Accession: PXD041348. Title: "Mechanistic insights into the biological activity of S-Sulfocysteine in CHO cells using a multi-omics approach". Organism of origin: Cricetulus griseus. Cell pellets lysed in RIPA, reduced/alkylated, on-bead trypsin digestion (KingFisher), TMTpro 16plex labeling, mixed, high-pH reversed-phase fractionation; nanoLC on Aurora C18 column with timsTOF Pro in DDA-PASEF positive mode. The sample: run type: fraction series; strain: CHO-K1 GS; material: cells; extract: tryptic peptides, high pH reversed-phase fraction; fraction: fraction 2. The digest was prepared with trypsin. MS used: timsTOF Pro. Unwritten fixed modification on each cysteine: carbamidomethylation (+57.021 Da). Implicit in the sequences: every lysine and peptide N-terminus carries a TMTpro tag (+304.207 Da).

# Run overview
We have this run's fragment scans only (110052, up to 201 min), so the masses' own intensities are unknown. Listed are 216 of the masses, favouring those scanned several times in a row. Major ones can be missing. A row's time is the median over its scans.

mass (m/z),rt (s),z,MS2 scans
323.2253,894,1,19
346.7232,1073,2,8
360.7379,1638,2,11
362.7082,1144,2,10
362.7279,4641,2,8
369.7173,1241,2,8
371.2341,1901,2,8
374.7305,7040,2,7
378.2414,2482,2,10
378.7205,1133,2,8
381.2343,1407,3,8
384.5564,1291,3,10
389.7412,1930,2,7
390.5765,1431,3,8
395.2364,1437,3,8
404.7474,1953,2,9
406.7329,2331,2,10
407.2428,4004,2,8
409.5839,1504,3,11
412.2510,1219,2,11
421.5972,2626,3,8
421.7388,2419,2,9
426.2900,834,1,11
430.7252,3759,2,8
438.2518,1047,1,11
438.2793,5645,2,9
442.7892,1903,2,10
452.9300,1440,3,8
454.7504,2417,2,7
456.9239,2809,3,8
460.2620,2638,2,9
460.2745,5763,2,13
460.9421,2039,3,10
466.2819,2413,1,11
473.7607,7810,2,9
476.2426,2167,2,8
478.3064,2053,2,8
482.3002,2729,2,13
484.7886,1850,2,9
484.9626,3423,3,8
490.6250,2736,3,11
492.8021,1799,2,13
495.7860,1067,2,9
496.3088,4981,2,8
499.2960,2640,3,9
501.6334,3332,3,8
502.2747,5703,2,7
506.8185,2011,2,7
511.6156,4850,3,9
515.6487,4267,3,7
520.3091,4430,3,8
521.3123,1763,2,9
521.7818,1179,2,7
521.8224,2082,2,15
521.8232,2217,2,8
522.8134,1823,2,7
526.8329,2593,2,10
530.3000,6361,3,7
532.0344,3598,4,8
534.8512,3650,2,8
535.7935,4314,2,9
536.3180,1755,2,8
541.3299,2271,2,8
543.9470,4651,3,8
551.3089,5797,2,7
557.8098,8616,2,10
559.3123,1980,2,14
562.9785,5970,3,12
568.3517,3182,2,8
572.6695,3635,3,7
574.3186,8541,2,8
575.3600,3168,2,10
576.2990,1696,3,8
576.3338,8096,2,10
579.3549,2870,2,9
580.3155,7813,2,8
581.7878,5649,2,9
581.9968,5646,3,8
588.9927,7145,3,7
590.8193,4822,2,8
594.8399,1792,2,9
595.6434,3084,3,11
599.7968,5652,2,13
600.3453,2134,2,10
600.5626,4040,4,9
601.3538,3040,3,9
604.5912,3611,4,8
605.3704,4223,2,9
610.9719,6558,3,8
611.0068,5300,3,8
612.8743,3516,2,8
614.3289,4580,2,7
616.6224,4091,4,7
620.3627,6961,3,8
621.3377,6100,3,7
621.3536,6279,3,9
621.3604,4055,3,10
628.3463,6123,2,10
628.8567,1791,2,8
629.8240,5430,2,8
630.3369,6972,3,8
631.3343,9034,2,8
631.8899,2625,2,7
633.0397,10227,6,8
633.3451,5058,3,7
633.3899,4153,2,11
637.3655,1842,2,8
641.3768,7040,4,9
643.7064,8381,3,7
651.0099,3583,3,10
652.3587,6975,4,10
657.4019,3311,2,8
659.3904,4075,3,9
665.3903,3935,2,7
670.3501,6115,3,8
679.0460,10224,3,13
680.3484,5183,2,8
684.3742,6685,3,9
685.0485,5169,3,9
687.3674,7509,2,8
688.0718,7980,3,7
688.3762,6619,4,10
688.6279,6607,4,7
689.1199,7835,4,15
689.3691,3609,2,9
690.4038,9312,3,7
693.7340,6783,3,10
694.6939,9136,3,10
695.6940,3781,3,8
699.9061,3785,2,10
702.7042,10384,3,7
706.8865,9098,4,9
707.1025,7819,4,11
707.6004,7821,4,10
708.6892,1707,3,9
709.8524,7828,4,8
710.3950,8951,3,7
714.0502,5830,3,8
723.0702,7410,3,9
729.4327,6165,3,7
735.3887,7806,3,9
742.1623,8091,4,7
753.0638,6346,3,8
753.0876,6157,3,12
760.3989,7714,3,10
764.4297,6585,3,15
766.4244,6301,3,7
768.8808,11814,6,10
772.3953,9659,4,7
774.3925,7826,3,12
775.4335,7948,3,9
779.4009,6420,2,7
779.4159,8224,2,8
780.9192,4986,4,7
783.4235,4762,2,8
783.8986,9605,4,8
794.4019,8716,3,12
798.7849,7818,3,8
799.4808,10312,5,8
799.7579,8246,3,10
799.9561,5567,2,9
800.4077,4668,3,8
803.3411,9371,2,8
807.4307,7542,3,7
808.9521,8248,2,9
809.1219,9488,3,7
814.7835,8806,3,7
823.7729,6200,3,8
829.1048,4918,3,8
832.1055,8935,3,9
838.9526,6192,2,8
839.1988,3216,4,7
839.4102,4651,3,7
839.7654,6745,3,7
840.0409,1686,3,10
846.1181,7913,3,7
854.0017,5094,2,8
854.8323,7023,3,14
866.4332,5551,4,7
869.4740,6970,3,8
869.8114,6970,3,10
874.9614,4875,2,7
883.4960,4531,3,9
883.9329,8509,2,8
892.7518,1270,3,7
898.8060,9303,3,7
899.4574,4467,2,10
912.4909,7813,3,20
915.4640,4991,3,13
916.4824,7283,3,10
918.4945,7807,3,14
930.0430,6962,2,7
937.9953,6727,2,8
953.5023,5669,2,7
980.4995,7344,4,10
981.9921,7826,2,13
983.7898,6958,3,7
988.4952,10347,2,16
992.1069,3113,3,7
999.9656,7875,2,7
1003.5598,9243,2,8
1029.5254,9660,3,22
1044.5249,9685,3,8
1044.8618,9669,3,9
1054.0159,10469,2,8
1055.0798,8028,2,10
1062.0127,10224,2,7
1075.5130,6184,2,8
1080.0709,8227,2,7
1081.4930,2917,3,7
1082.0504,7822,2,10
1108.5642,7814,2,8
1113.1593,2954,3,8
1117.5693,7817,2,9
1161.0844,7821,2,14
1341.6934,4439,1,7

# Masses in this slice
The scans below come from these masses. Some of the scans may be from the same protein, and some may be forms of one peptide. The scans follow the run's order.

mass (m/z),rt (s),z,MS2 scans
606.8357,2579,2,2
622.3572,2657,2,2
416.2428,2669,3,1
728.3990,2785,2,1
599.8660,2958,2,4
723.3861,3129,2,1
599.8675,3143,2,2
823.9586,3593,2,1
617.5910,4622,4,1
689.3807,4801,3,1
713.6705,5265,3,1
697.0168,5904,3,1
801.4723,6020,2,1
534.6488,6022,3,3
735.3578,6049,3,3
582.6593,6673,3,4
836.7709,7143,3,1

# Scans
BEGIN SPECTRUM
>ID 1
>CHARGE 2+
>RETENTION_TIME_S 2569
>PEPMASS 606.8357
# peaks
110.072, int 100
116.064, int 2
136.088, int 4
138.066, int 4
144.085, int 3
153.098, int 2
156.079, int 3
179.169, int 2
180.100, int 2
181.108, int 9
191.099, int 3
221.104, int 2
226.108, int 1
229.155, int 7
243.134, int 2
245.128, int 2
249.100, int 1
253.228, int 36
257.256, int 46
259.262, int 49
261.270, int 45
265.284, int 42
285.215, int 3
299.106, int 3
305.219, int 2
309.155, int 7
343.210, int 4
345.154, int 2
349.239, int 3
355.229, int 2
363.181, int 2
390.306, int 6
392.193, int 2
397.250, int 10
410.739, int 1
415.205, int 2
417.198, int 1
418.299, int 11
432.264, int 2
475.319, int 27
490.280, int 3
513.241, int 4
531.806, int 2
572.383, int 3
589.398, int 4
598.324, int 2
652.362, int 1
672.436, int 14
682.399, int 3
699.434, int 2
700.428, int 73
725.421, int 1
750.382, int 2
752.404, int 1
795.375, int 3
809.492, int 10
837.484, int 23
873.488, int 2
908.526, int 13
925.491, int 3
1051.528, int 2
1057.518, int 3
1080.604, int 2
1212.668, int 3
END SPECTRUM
Fragment assignments: y5 = 513.241; y8 = 795.375; b1 = 418.299; b2 = 475.319; b3 = 572.383; b4 = 700.428; b5 = 837.484; b6 = 908.526; b7++ = 490.280; b8 = 1080.604; b5-NH3++ = 410.739; b8-H2O++ = 531.806; a1 = 390.306; a4 = 672.436; a5 = 809.492; p-NH3++ = 598.324; p = 1212.668; Imm-H = 110.072
Hits:
1. IGPQHAATN | 0.99
Source protein: small monomeric GTPase (H671_2g5957, A0A061II25)

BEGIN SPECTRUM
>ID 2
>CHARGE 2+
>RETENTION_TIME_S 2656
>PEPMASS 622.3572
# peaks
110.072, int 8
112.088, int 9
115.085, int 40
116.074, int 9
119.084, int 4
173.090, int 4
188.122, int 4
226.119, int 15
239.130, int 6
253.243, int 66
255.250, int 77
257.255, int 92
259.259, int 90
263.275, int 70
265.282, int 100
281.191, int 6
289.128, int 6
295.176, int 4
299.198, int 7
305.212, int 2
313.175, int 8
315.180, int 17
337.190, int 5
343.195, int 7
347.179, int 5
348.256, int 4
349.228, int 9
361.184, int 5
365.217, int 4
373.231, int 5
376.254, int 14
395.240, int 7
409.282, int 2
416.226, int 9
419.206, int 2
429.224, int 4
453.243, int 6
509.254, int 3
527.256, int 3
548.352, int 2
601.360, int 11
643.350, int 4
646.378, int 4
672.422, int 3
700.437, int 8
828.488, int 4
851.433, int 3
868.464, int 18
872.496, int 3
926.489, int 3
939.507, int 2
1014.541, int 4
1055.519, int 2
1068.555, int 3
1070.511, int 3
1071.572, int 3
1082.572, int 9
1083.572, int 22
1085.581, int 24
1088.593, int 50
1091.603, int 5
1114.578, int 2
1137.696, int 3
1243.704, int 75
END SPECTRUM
Fragment assignments: y4 = 416.226; y6 = 643.350; y8 = 868.464; b1 = 376.254; b3 = 601.360; b4 = 700.437; b5 = 828.488; y5-NH3 = 527.256; y6-H2O++ = 313.175; y8-NH3 = 851.433; a1 = 348.256; p = 1243.704; Imm-R-NH3 = 112.088; cleaved tag = 305.212
Hits:
1. APQVQPSGR | 0.90
Source protein: LOW QUALITY PROTEIN: protein FAM8A1 isoform X2 (Fam8a1, A0A9J7GUV8)

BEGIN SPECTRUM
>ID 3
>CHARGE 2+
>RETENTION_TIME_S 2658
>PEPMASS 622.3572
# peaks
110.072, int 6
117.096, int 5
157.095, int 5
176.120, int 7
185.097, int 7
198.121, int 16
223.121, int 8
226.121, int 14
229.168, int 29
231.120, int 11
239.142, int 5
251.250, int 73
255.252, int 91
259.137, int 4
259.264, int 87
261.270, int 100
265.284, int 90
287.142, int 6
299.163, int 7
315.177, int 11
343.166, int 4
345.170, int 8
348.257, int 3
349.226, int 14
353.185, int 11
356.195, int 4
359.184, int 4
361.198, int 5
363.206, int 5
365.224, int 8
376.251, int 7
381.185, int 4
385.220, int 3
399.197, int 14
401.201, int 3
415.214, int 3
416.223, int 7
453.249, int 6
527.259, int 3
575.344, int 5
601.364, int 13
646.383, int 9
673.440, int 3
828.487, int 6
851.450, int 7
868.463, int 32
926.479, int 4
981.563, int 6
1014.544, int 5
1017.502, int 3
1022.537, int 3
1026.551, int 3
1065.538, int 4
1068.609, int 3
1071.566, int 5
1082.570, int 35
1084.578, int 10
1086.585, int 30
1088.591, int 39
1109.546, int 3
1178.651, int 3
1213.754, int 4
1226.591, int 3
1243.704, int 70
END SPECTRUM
The same precursor as scan 2 and at about the same time. Shared peaks include scan 2's b1, b3, b5, y4 and y8.
Fragment assignments: y4 = 416.223; y8 = 868.463; b1 = 376.251; b3 = 601.364; b5 = 828.487; y4-NH3 = 399.197; y5-NH3 = 527.259; a1 = 348.257; p = 1243.704
Hits:
1. APQVQPSGR | 0.90
Source protein: LOW QUALITY PROTEIN: protein FAM8A1 isoform X2 (Fam8a1, A0A9J7GUV8)

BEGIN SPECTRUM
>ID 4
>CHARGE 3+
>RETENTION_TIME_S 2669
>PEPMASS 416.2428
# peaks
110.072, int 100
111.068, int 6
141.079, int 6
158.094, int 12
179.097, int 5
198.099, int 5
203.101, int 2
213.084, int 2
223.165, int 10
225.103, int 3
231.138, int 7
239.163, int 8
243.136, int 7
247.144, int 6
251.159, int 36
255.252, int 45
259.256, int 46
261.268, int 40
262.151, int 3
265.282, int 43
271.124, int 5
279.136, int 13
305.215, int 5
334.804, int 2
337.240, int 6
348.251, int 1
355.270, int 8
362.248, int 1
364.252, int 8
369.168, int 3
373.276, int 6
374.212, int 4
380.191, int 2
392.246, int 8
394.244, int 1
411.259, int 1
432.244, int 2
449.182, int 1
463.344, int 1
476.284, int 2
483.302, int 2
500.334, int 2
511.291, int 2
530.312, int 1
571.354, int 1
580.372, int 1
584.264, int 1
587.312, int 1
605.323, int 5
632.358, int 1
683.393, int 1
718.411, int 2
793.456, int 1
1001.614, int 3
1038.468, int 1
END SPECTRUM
Fragment assignments: y2 = 262.151; y4 = 476.284; y5 = 605.323; y6 = 718.411; b1 = 392.246; y1-NH3 = 158.094; y5-H2O = 587.312; b2-H2O = 511.291; a1 = 364.252; int(HLE) = 380.191; Imm-H = 110.072; cleaved tag = 305.215
Hits:
1. SHLETLSR | 0.98
Source protein: M-phase phosphoprotein 8 (I79_008513, G3HDG7)

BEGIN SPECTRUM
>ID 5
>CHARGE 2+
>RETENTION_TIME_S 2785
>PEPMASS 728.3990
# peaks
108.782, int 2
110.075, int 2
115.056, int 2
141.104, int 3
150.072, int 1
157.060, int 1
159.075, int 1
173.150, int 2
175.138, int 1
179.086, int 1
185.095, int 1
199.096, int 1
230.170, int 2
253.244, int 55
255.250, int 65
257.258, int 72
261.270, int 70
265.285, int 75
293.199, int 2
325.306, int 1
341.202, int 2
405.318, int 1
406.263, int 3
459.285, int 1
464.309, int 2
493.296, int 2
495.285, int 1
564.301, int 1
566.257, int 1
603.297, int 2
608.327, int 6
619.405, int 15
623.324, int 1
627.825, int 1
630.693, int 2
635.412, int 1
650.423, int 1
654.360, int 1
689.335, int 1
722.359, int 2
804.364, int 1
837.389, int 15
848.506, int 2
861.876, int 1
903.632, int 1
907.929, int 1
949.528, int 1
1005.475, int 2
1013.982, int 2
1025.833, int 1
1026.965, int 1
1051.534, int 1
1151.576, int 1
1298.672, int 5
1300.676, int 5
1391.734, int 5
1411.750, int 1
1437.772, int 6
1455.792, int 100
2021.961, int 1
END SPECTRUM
Fragment assignments: y3 = 619.405; b1 = 406.263; b2 = 493.296; b3 = 608.327; b4 = 722.359; b5 = 837.389; b7 = 1005.475; p = 1455.792
Hits:
1. TSDNDPAK | 0.90
Source protein: Small ribosomal subunit protein mS29 (Dap3, G3HC35)

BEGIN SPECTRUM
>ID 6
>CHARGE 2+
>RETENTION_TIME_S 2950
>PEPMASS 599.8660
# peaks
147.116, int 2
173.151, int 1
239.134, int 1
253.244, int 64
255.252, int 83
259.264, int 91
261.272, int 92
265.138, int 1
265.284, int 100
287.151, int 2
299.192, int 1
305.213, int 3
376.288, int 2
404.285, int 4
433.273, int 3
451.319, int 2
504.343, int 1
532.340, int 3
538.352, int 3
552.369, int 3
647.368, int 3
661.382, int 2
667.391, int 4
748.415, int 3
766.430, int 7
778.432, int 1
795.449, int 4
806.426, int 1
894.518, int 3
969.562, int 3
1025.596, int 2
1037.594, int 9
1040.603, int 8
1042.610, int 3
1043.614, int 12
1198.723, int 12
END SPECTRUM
Fragment assignments: y4 = 538.352; y5 = 667.391; b2 = 433.273; b3 = 532.340; b4 = 661.382; a3 = 504.343; p = 1198.723; cleaved tag = 305.213
Hits:
1. GAVEHLIR | 0.40
2. something else | 0.60
Source protein: Osteoclast stimulatory transmembrane protein (A0A8C2M055), if the peptide is right

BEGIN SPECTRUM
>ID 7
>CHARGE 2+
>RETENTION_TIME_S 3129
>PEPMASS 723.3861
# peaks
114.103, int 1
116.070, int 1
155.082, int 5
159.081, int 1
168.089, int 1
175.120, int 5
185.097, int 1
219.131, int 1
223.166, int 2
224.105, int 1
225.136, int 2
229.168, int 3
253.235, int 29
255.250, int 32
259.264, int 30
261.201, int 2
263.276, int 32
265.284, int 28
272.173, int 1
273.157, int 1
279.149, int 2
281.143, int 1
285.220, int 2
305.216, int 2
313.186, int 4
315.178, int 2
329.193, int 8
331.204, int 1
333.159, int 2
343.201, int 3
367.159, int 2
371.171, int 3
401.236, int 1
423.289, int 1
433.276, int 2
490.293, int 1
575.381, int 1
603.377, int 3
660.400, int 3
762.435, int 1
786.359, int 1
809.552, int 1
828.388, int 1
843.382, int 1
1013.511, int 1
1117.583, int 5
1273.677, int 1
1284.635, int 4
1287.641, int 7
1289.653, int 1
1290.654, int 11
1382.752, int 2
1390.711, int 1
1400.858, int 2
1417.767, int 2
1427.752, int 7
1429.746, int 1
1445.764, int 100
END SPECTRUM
Fragment assignments: y1 = 175.120; y2 = 272.173; y3 = 329.193; y8 = 786.359; y9 = 843.382; y11 = 1013.511; b1 = 433.276; b2 = 490.293; b3 = 603.377; b4 = 660.400; b9 = 1117.583; a3 = 575.381; p = 1445.764; cleaved tag = 305.216
Hits:
1. QGLGPSGTDGPR | 0.90
Source protein: General transcription factor 3C polypeptide 5 isoform X5 (Gtf3c5, A0A9J7JMF5)

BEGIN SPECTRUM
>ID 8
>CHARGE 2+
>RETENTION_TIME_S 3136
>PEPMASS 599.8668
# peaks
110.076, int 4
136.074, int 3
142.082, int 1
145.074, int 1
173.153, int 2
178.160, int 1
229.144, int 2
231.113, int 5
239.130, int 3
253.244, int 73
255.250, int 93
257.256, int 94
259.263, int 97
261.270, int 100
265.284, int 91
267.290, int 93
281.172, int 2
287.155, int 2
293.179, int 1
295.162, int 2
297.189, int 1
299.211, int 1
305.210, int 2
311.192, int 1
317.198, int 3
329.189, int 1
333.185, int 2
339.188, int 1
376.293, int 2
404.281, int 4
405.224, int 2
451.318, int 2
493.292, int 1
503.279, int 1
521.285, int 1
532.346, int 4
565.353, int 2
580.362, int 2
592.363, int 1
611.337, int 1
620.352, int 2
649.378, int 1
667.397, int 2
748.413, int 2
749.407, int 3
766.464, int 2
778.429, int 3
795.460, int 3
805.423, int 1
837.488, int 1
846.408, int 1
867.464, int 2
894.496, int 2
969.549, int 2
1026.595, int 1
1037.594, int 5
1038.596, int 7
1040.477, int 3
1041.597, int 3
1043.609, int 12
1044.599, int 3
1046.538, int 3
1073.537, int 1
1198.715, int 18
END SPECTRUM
Fragment assignments: none
Hits: unknown

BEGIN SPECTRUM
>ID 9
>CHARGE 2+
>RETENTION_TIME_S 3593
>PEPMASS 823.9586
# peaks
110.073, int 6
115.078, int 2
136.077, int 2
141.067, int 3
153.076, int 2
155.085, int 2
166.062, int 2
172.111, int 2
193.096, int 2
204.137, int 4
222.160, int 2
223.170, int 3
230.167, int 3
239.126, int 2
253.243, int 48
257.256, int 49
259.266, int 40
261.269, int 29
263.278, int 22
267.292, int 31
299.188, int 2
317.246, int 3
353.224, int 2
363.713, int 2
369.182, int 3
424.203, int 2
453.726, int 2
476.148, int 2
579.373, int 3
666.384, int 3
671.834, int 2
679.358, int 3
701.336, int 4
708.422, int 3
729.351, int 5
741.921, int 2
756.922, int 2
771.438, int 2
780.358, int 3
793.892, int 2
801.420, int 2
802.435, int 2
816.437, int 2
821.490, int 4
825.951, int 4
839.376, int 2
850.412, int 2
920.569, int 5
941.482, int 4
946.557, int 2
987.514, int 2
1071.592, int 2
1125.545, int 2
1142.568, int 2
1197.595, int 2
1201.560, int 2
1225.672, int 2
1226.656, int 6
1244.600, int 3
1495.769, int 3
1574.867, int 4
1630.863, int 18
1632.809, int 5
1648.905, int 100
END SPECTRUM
Fragment assignments: none
Hits: no peptide assigned

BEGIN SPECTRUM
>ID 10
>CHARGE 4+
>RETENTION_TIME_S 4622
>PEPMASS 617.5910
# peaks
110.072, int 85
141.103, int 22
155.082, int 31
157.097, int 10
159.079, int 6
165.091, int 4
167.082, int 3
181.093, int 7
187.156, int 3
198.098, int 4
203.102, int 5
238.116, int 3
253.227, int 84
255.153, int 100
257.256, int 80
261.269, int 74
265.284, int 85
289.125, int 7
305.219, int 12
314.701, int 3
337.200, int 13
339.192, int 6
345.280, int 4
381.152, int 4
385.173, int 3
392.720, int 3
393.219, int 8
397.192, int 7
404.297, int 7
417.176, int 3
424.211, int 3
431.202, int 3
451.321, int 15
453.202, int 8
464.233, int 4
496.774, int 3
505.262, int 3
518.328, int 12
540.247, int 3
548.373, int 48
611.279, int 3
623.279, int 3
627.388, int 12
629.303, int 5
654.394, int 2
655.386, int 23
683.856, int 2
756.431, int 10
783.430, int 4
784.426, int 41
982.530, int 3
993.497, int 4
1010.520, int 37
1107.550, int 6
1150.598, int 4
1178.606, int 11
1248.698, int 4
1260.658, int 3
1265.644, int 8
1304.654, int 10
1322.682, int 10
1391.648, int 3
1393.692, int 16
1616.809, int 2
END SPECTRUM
Fragment assignments: y1 = 451.321; y2 = 548.373; b2 = 518.328; b3 = 655.386; b4 = 784.426; b4++ = 392.720; b6 = 1010.520; b8 = 1178.606; b9 = 1265.644; b10 = 1322.682; b11 = 1393.692; b6-NH3 = 993.497; b10-H2O = 1304.654; b14-H2O = 1616.809; a3 = 627.388; a4 = 756.431; a6 = 982.530; int(NHE) = 381.152; int(EPAS) = 385.173; Imm-H = 110.072
Hits:
1. VNHEPEPASGASPGATIPK | 0.99
Source protein: Myc box-dependent-interacting protein 1 (Bin1, A0A8C2QFS0)

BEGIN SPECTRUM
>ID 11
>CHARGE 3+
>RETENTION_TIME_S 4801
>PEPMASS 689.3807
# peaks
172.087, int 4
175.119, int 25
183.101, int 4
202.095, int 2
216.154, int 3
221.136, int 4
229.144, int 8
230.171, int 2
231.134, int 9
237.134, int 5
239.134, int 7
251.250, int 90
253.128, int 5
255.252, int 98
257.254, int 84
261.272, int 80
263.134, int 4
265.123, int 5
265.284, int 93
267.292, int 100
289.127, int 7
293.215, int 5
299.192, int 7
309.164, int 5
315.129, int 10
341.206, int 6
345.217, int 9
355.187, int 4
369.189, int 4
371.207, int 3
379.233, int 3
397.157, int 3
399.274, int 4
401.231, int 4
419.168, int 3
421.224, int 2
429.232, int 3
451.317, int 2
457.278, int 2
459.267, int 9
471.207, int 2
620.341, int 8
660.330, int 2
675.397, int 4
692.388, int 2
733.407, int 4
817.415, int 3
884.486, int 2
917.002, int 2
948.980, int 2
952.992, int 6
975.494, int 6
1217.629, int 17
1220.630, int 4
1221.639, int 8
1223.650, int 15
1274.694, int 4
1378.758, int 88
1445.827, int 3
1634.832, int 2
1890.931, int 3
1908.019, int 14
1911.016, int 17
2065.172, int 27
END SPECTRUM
Fragment assignments: none
Hits: not identified

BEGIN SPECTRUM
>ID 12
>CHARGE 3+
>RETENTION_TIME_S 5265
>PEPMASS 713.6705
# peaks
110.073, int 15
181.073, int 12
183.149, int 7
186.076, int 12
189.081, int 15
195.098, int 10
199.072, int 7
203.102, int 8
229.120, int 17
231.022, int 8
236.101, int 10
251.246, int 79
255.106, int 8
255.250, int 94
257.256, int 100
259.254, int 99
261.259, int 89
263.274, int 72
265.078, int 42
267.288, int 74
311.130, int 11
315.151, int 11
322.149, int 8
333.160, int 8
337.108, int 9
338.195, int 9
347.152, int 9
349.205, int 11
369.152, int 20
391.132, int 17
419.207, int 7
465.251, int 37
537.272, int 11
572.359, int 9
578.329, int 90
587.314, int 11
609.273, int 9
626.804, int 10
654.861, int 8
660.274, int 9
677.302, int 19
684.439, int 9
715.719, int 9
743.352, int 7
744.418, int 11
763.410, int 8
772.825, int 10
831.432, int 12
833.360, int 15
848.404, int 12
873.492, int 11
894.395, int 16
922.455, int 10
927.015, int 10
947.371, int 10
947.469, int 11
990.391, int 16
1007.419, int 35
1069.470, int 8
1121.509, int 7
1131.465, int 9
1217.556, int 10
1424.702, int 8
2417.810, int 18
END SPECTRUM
Fragment assignments: y5 = 677.302; y8 = 1007.419; y10 = 1217.556; b2 = 578.329; y5-NH3 = 660.274; y8-NH3 = 990.391; y13-NH3++ = 772.825
Hits:
1. CIPSCPLNSECVENR | 0.90
Source protein: Serine/threonine-protein kinase N1 (I79_008389, G3HD16)

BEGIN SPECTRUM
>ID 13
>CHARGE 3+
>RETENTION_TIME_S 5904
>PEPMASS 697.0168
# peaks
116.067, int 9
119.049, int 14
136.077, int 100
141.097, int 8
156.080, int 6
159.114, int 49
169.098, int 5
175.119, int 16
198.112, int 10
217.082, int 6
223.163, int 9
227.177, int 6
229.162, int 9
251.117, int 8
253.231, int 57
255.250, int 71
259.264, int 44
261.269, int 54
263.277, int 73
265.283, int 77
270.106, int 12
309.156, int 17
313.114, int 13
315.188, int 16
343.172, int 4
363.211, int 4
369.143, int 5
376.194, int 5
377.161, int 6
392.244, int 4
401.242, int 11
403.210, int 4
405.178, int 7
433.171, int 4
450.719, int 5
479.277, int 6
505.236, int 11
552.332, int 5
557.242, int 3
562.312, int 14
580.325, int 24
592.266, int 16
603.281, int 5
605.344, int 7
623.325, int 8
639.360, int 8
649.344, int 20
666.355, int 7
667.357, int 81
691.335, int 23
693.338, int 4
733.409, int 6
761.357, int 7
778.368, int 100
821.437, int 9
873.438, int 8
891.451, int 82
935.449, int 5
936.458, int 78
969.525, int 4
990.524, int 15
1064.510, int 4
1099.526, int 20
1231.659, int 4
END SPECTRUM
Fragment assignments: y1 = 175.119; y3 = 376.194; y4 = 505.236; y5 = 592.266; y6 = 691.335; y7 = 778.368; y8 = 891.451; y9 = 990.524; b1 = 392.244; b2 = 479.277; b3 = 580.325; b4 = 667.357; b6 = 821.437; b7 = 936.458; b8 = 1099.526; y8-H2O = 873.438; b3-H2O = 562.312; b4-H2O = 649.344; a3 = 552.332; a4 = 639.360; int(SE) = 217.082; int(PGD) = 270.106; int(PGDY) = 433.171; Imm-Y = 136.077
Hits:
1. SSTSPGDYVLSVSENSR | 0.99
Source protein: Adapter molecule crk (I79_014183, G3HTF8)

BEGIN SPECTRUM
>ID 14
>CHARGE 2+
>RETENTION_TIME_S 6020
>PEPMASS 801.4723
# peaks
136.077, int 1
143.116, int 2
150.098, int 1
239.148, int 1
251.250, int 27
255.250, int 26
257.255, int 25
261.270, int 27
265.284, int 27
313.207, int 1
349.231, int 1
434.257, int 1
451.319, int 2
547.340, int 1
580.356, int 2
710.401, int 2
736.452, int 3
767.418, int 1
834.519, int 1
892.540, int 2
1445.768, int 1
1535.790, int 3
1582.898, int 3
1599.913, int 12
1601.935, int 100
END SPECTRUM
Fragment assignments: y1 = 451.319; y2 = 580.356; y4 = 736.452; y6 = 892.540; b1 = 434.257; b2 = 547.340; b3 = 710.401; b4 = 767.418; p = 1601.935; Imm-Y = 136.077
Hits:
1. ELYGVGVEK | 0.90
Source protein: Replication factor C subunit 3 (Rfc3, A0A061I1V0)

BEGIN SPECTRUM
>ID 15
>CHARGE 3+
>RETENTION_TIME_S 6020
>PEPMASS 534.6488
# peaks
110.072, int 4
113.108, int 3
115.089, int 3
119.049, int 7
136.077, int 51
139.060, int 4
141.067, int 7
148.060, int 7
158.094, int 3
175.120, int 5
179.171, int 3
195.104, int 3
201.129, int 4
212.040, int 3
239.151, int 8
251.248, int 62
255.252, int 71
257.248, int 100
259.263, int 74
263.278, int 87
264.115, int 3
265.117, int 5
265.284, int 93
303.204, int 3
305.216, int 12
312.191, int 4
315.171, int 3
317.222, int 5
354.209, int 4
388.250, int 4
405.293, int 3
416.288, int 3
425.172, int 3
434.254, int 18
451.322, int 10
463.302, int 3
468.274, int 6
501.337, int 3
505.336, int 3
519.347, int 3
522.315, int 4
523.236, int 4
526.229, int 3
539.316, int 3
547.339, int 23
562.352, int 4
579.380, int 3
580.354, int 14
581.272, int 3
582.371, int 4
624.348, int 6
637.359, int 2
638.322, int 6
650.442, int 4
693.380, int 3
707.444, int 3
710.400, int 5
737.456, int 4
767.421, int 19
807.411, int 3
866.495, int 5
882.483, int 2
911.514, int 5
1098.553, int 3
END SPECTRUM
Same neutral mass as scan 14, in a different charge state and at about the same time. Recurring here: that scan's b1, b2, b3, b4, y1 and y2.
Fragment assignments: y1 = 451.322; y2 = 580.354; b1 = 434.254; b2 = 547.339; b3 = 710.400; b4 = 767.421; b5 = 866.495; y2-H2O = 562.352; a2 = 519.347; Imm-Y = 136.077
Hits:
1. ELYGVGVEK | 0.99
Source protein: Replication factor C subunit 3 (Rfc3, A0A061I1V0)

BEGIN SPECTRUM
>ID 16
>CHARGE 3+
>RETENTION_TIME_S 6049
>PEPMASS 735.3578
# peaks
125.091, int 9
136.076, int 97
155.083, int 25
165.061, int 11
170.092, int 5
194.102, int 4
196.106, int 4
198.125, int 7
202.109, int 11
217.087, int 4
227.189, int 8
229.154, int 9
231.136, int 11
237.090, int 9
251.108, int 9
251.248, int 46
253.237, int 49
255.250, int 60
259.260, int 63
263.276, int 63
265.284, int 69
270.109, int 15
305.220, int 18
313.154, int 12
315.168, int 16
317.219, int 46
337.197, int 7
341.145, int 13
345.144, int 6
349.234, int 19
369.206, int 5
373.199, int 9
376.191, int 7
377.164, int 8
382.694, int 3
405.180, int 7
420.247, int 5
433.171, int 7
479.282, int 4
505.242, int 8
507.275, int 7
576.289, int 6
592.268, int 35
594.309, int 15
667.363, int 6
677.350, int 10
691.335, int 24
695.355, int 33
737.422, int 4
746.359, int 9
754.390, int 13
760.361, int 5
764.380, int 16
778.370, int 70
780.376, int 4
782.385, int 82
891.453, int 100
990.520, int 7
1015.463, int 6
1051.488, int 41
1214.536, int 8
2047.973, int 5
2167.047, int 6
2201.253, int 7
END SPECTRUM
Compared with scan 13, this peptide measures about 115.02 Da heavier. Recurring here: scan 13's y3, y4, y5, y6, y7, y8 and y9. Moved by the same mass: that scan's b1 to 507.275 (b2 here), b2 to 594.309 (b3 here), b3 to 695.355 (b4 here), b4 to 782.385 (b5 here), b7 to 1051.488 (b8 here).
Fragment assignments: y3 = 376.191; y4 = 505.242; y5 = 592.268; y6 = 691.335; y7 = 778.370; y8 = 891.453; y9 = 990.520; b1 = 420.247; b2 = 507.275; b3 = 594.309; b4 = 695.355; b5 = 782.385; b8 = 1051.488; b9 = 1214.536; y7-H2O = 760.361; y14-H2O++ = 746.359; b3-H2O = 576.289; b4-H2O = 677.350; b5-H2O = 764.380; a2 = 479.282; a4 = 667.363; a5 = 754.390; int(PG) = 155.083; int(PGD) = 270.109; int(PGDY) = 433.171; Imm-Y = 136.076
Hits:
1. DSSTSPGDYVLSVSENSR | 0.99
Source protein: Adapter molecule crk (I79_014183, G3HTF8)

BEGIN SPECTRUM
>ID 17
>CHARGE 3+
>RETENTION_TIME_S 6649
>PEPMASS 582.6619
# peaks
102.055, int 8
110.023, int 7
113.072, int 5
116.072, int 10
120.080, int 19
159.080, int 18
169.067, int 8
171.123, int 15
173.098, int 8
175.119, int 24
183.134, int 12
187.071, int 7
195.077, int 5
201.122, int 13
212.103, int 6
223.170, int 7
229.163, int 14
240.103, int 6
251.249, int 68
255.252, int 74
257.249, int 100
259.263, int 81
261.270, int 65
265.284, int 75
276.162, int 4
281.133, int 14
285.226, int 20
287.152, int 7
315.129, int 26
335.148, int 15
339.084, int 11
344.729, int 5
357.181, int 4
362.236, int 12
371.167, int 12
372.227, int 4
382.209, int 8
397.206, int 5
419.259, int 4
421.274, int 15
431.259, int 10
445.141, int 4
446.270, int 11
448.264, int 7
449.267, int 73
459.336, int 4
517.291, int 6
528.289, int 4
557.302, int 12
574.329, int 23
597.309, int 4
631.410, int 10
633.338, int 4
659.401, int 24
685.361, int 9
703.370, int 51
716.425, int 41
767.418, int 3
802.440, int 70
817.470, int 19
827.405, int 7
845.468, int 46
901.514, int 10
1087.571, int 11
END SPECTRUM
Fragment assignments: y1 = 175.119; y2 = 276.162; y4 = 446.270; y5 = 574.329; y6 = 703.370; y7 = 802.440; y8 = 901.514; y10 = 1087.571; b1 = 362.236; b2 = 449.267; b4 = 659.401; b5 = 716.425; b6 = 845.468; y3-NH3 = 372.227; y5-NH3 = 557.302; y6-H2O = 685.361; b2-H2O = 431.259; a2 = 421.274; a4 = 631.410; a6 = 817.470; int(EQG) = 315.129; int(PLGE) = 397.206; Imm-E = 102.055
Hits:
1. GSPLGEVVEQGITR | 0.99
Source protein: Small ribosomal subunit protein mS29 (Dap3, G3HC35)

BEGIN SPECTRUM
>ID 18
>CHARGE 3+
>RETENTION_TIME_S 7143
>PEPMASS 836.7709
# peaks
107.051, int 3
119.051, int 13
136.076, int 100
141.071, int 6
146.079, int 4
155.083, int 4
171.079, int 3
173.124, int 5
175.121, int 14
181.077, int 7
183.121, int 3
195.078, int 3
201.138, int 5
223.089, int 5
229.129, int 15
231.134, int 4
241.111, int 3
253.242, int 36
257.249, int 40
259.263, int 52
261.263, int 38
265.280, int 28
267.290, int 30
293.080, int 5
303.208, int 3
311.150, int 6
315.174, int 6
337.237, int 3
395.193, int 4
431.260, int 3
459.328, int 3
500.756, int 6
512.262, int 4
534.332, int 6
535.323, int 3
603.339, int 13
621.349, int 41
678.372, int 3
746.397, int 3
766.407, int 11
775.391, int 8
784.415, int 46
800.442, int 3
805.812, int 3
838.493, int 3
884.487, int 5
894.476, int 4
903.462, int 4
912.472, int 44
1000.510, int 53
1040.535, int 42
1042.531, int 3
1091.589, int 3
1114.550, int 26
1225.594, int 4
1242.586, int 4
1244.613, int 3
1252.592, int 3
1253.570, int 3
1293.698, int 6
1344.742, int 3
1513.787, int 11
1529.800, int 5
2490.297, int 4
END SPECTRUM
Fragment assignments: y1 = 175.121; y7 = 775.391; y8 = 903.462; y9 = 1000.510; y9++ = 500.756; y10 = 1114.550; y11 = 1242.586; b4 = 621.349; b5 = 784.415; b6 = 912.472; b7 = 1040.535; y11-NH3 = 1225.594; b4-H2O = 603.339; b5-H2O = 766.407; b6-H2O = 894.476; Imm-Y = 136.076
Hits:
1. ASASYQQLLQNPQEAEASLR | 0.99
Source protein: GPI ethanolamine phosphate transferase 3, catalytic subunit (I79_012144, G3HN14)

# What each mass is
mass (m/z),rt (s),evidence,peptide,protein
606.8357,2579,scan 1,IGPQHAATN,small monomeric GTPase (A0A061II25)
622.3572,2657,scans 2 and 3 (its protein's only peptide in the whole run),APQVQPSGR,Fam8a1 (rests on one peptide)
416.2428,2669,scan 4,SHLETLSR,M-phase phosphoprotein 8 (G3HDG7)
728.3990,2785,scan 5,TSDNDPAK,Dap3
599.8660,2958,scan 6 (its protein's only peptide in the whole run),GAVEHLIR (only a guess),"Osteoclast stimulatory transmembrane protein (A0A8C2M055), if the peptide is right (rests on one peptide)"
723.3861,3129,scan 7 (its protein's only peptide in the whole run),QGLGPSGTDGPR,Gtf3c5 (rests on one peptide)
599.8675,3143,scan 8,unknown,-
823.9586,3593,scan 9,unknown,-
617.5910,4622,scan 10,VNHEPEPASGASPGATIPK,Bin1
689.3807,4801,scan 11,unknown,-
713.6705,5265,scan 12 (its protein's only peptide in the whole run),CIPSCPLNSECVENR,Serine/threonine-protein kinase N1 (G3HD16) (rests on one peptide)
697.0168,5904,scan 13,SSTSPGDYVLSVSENSR,Adapter molecule crk (G3HTF8)
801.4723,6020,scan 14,ELYGVGVEK,Rfc3
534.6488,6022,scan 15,ELYGVGVEK,Rfc3
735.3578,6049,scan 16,DSSTSPGDYVLSVSENSR,Adapter molecule crk (G3HTF8)
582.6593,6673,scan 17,GSPLGEVVEQGITR,Dap3
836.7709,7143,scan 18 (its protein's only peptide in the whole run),ASASYQQLLQNPQEAEASLR,"GPI ethanolamine phosphate transferase 3, catalytic subunit (G3HN14) (rests on one peptide)"

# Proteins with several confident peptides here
- Scans 5 and 17: 2 peptides of Small ribosomal subunit protein mS29 (Dap3, G3HC35). These scans cover residues 44-51 and 212-225 of its 391 residues.
- Scans 13 and 16: 2 peptides of Adapter molecule crk (I79_014183, G3HTF8). These scans cover residues 62-79 of its 327 residues.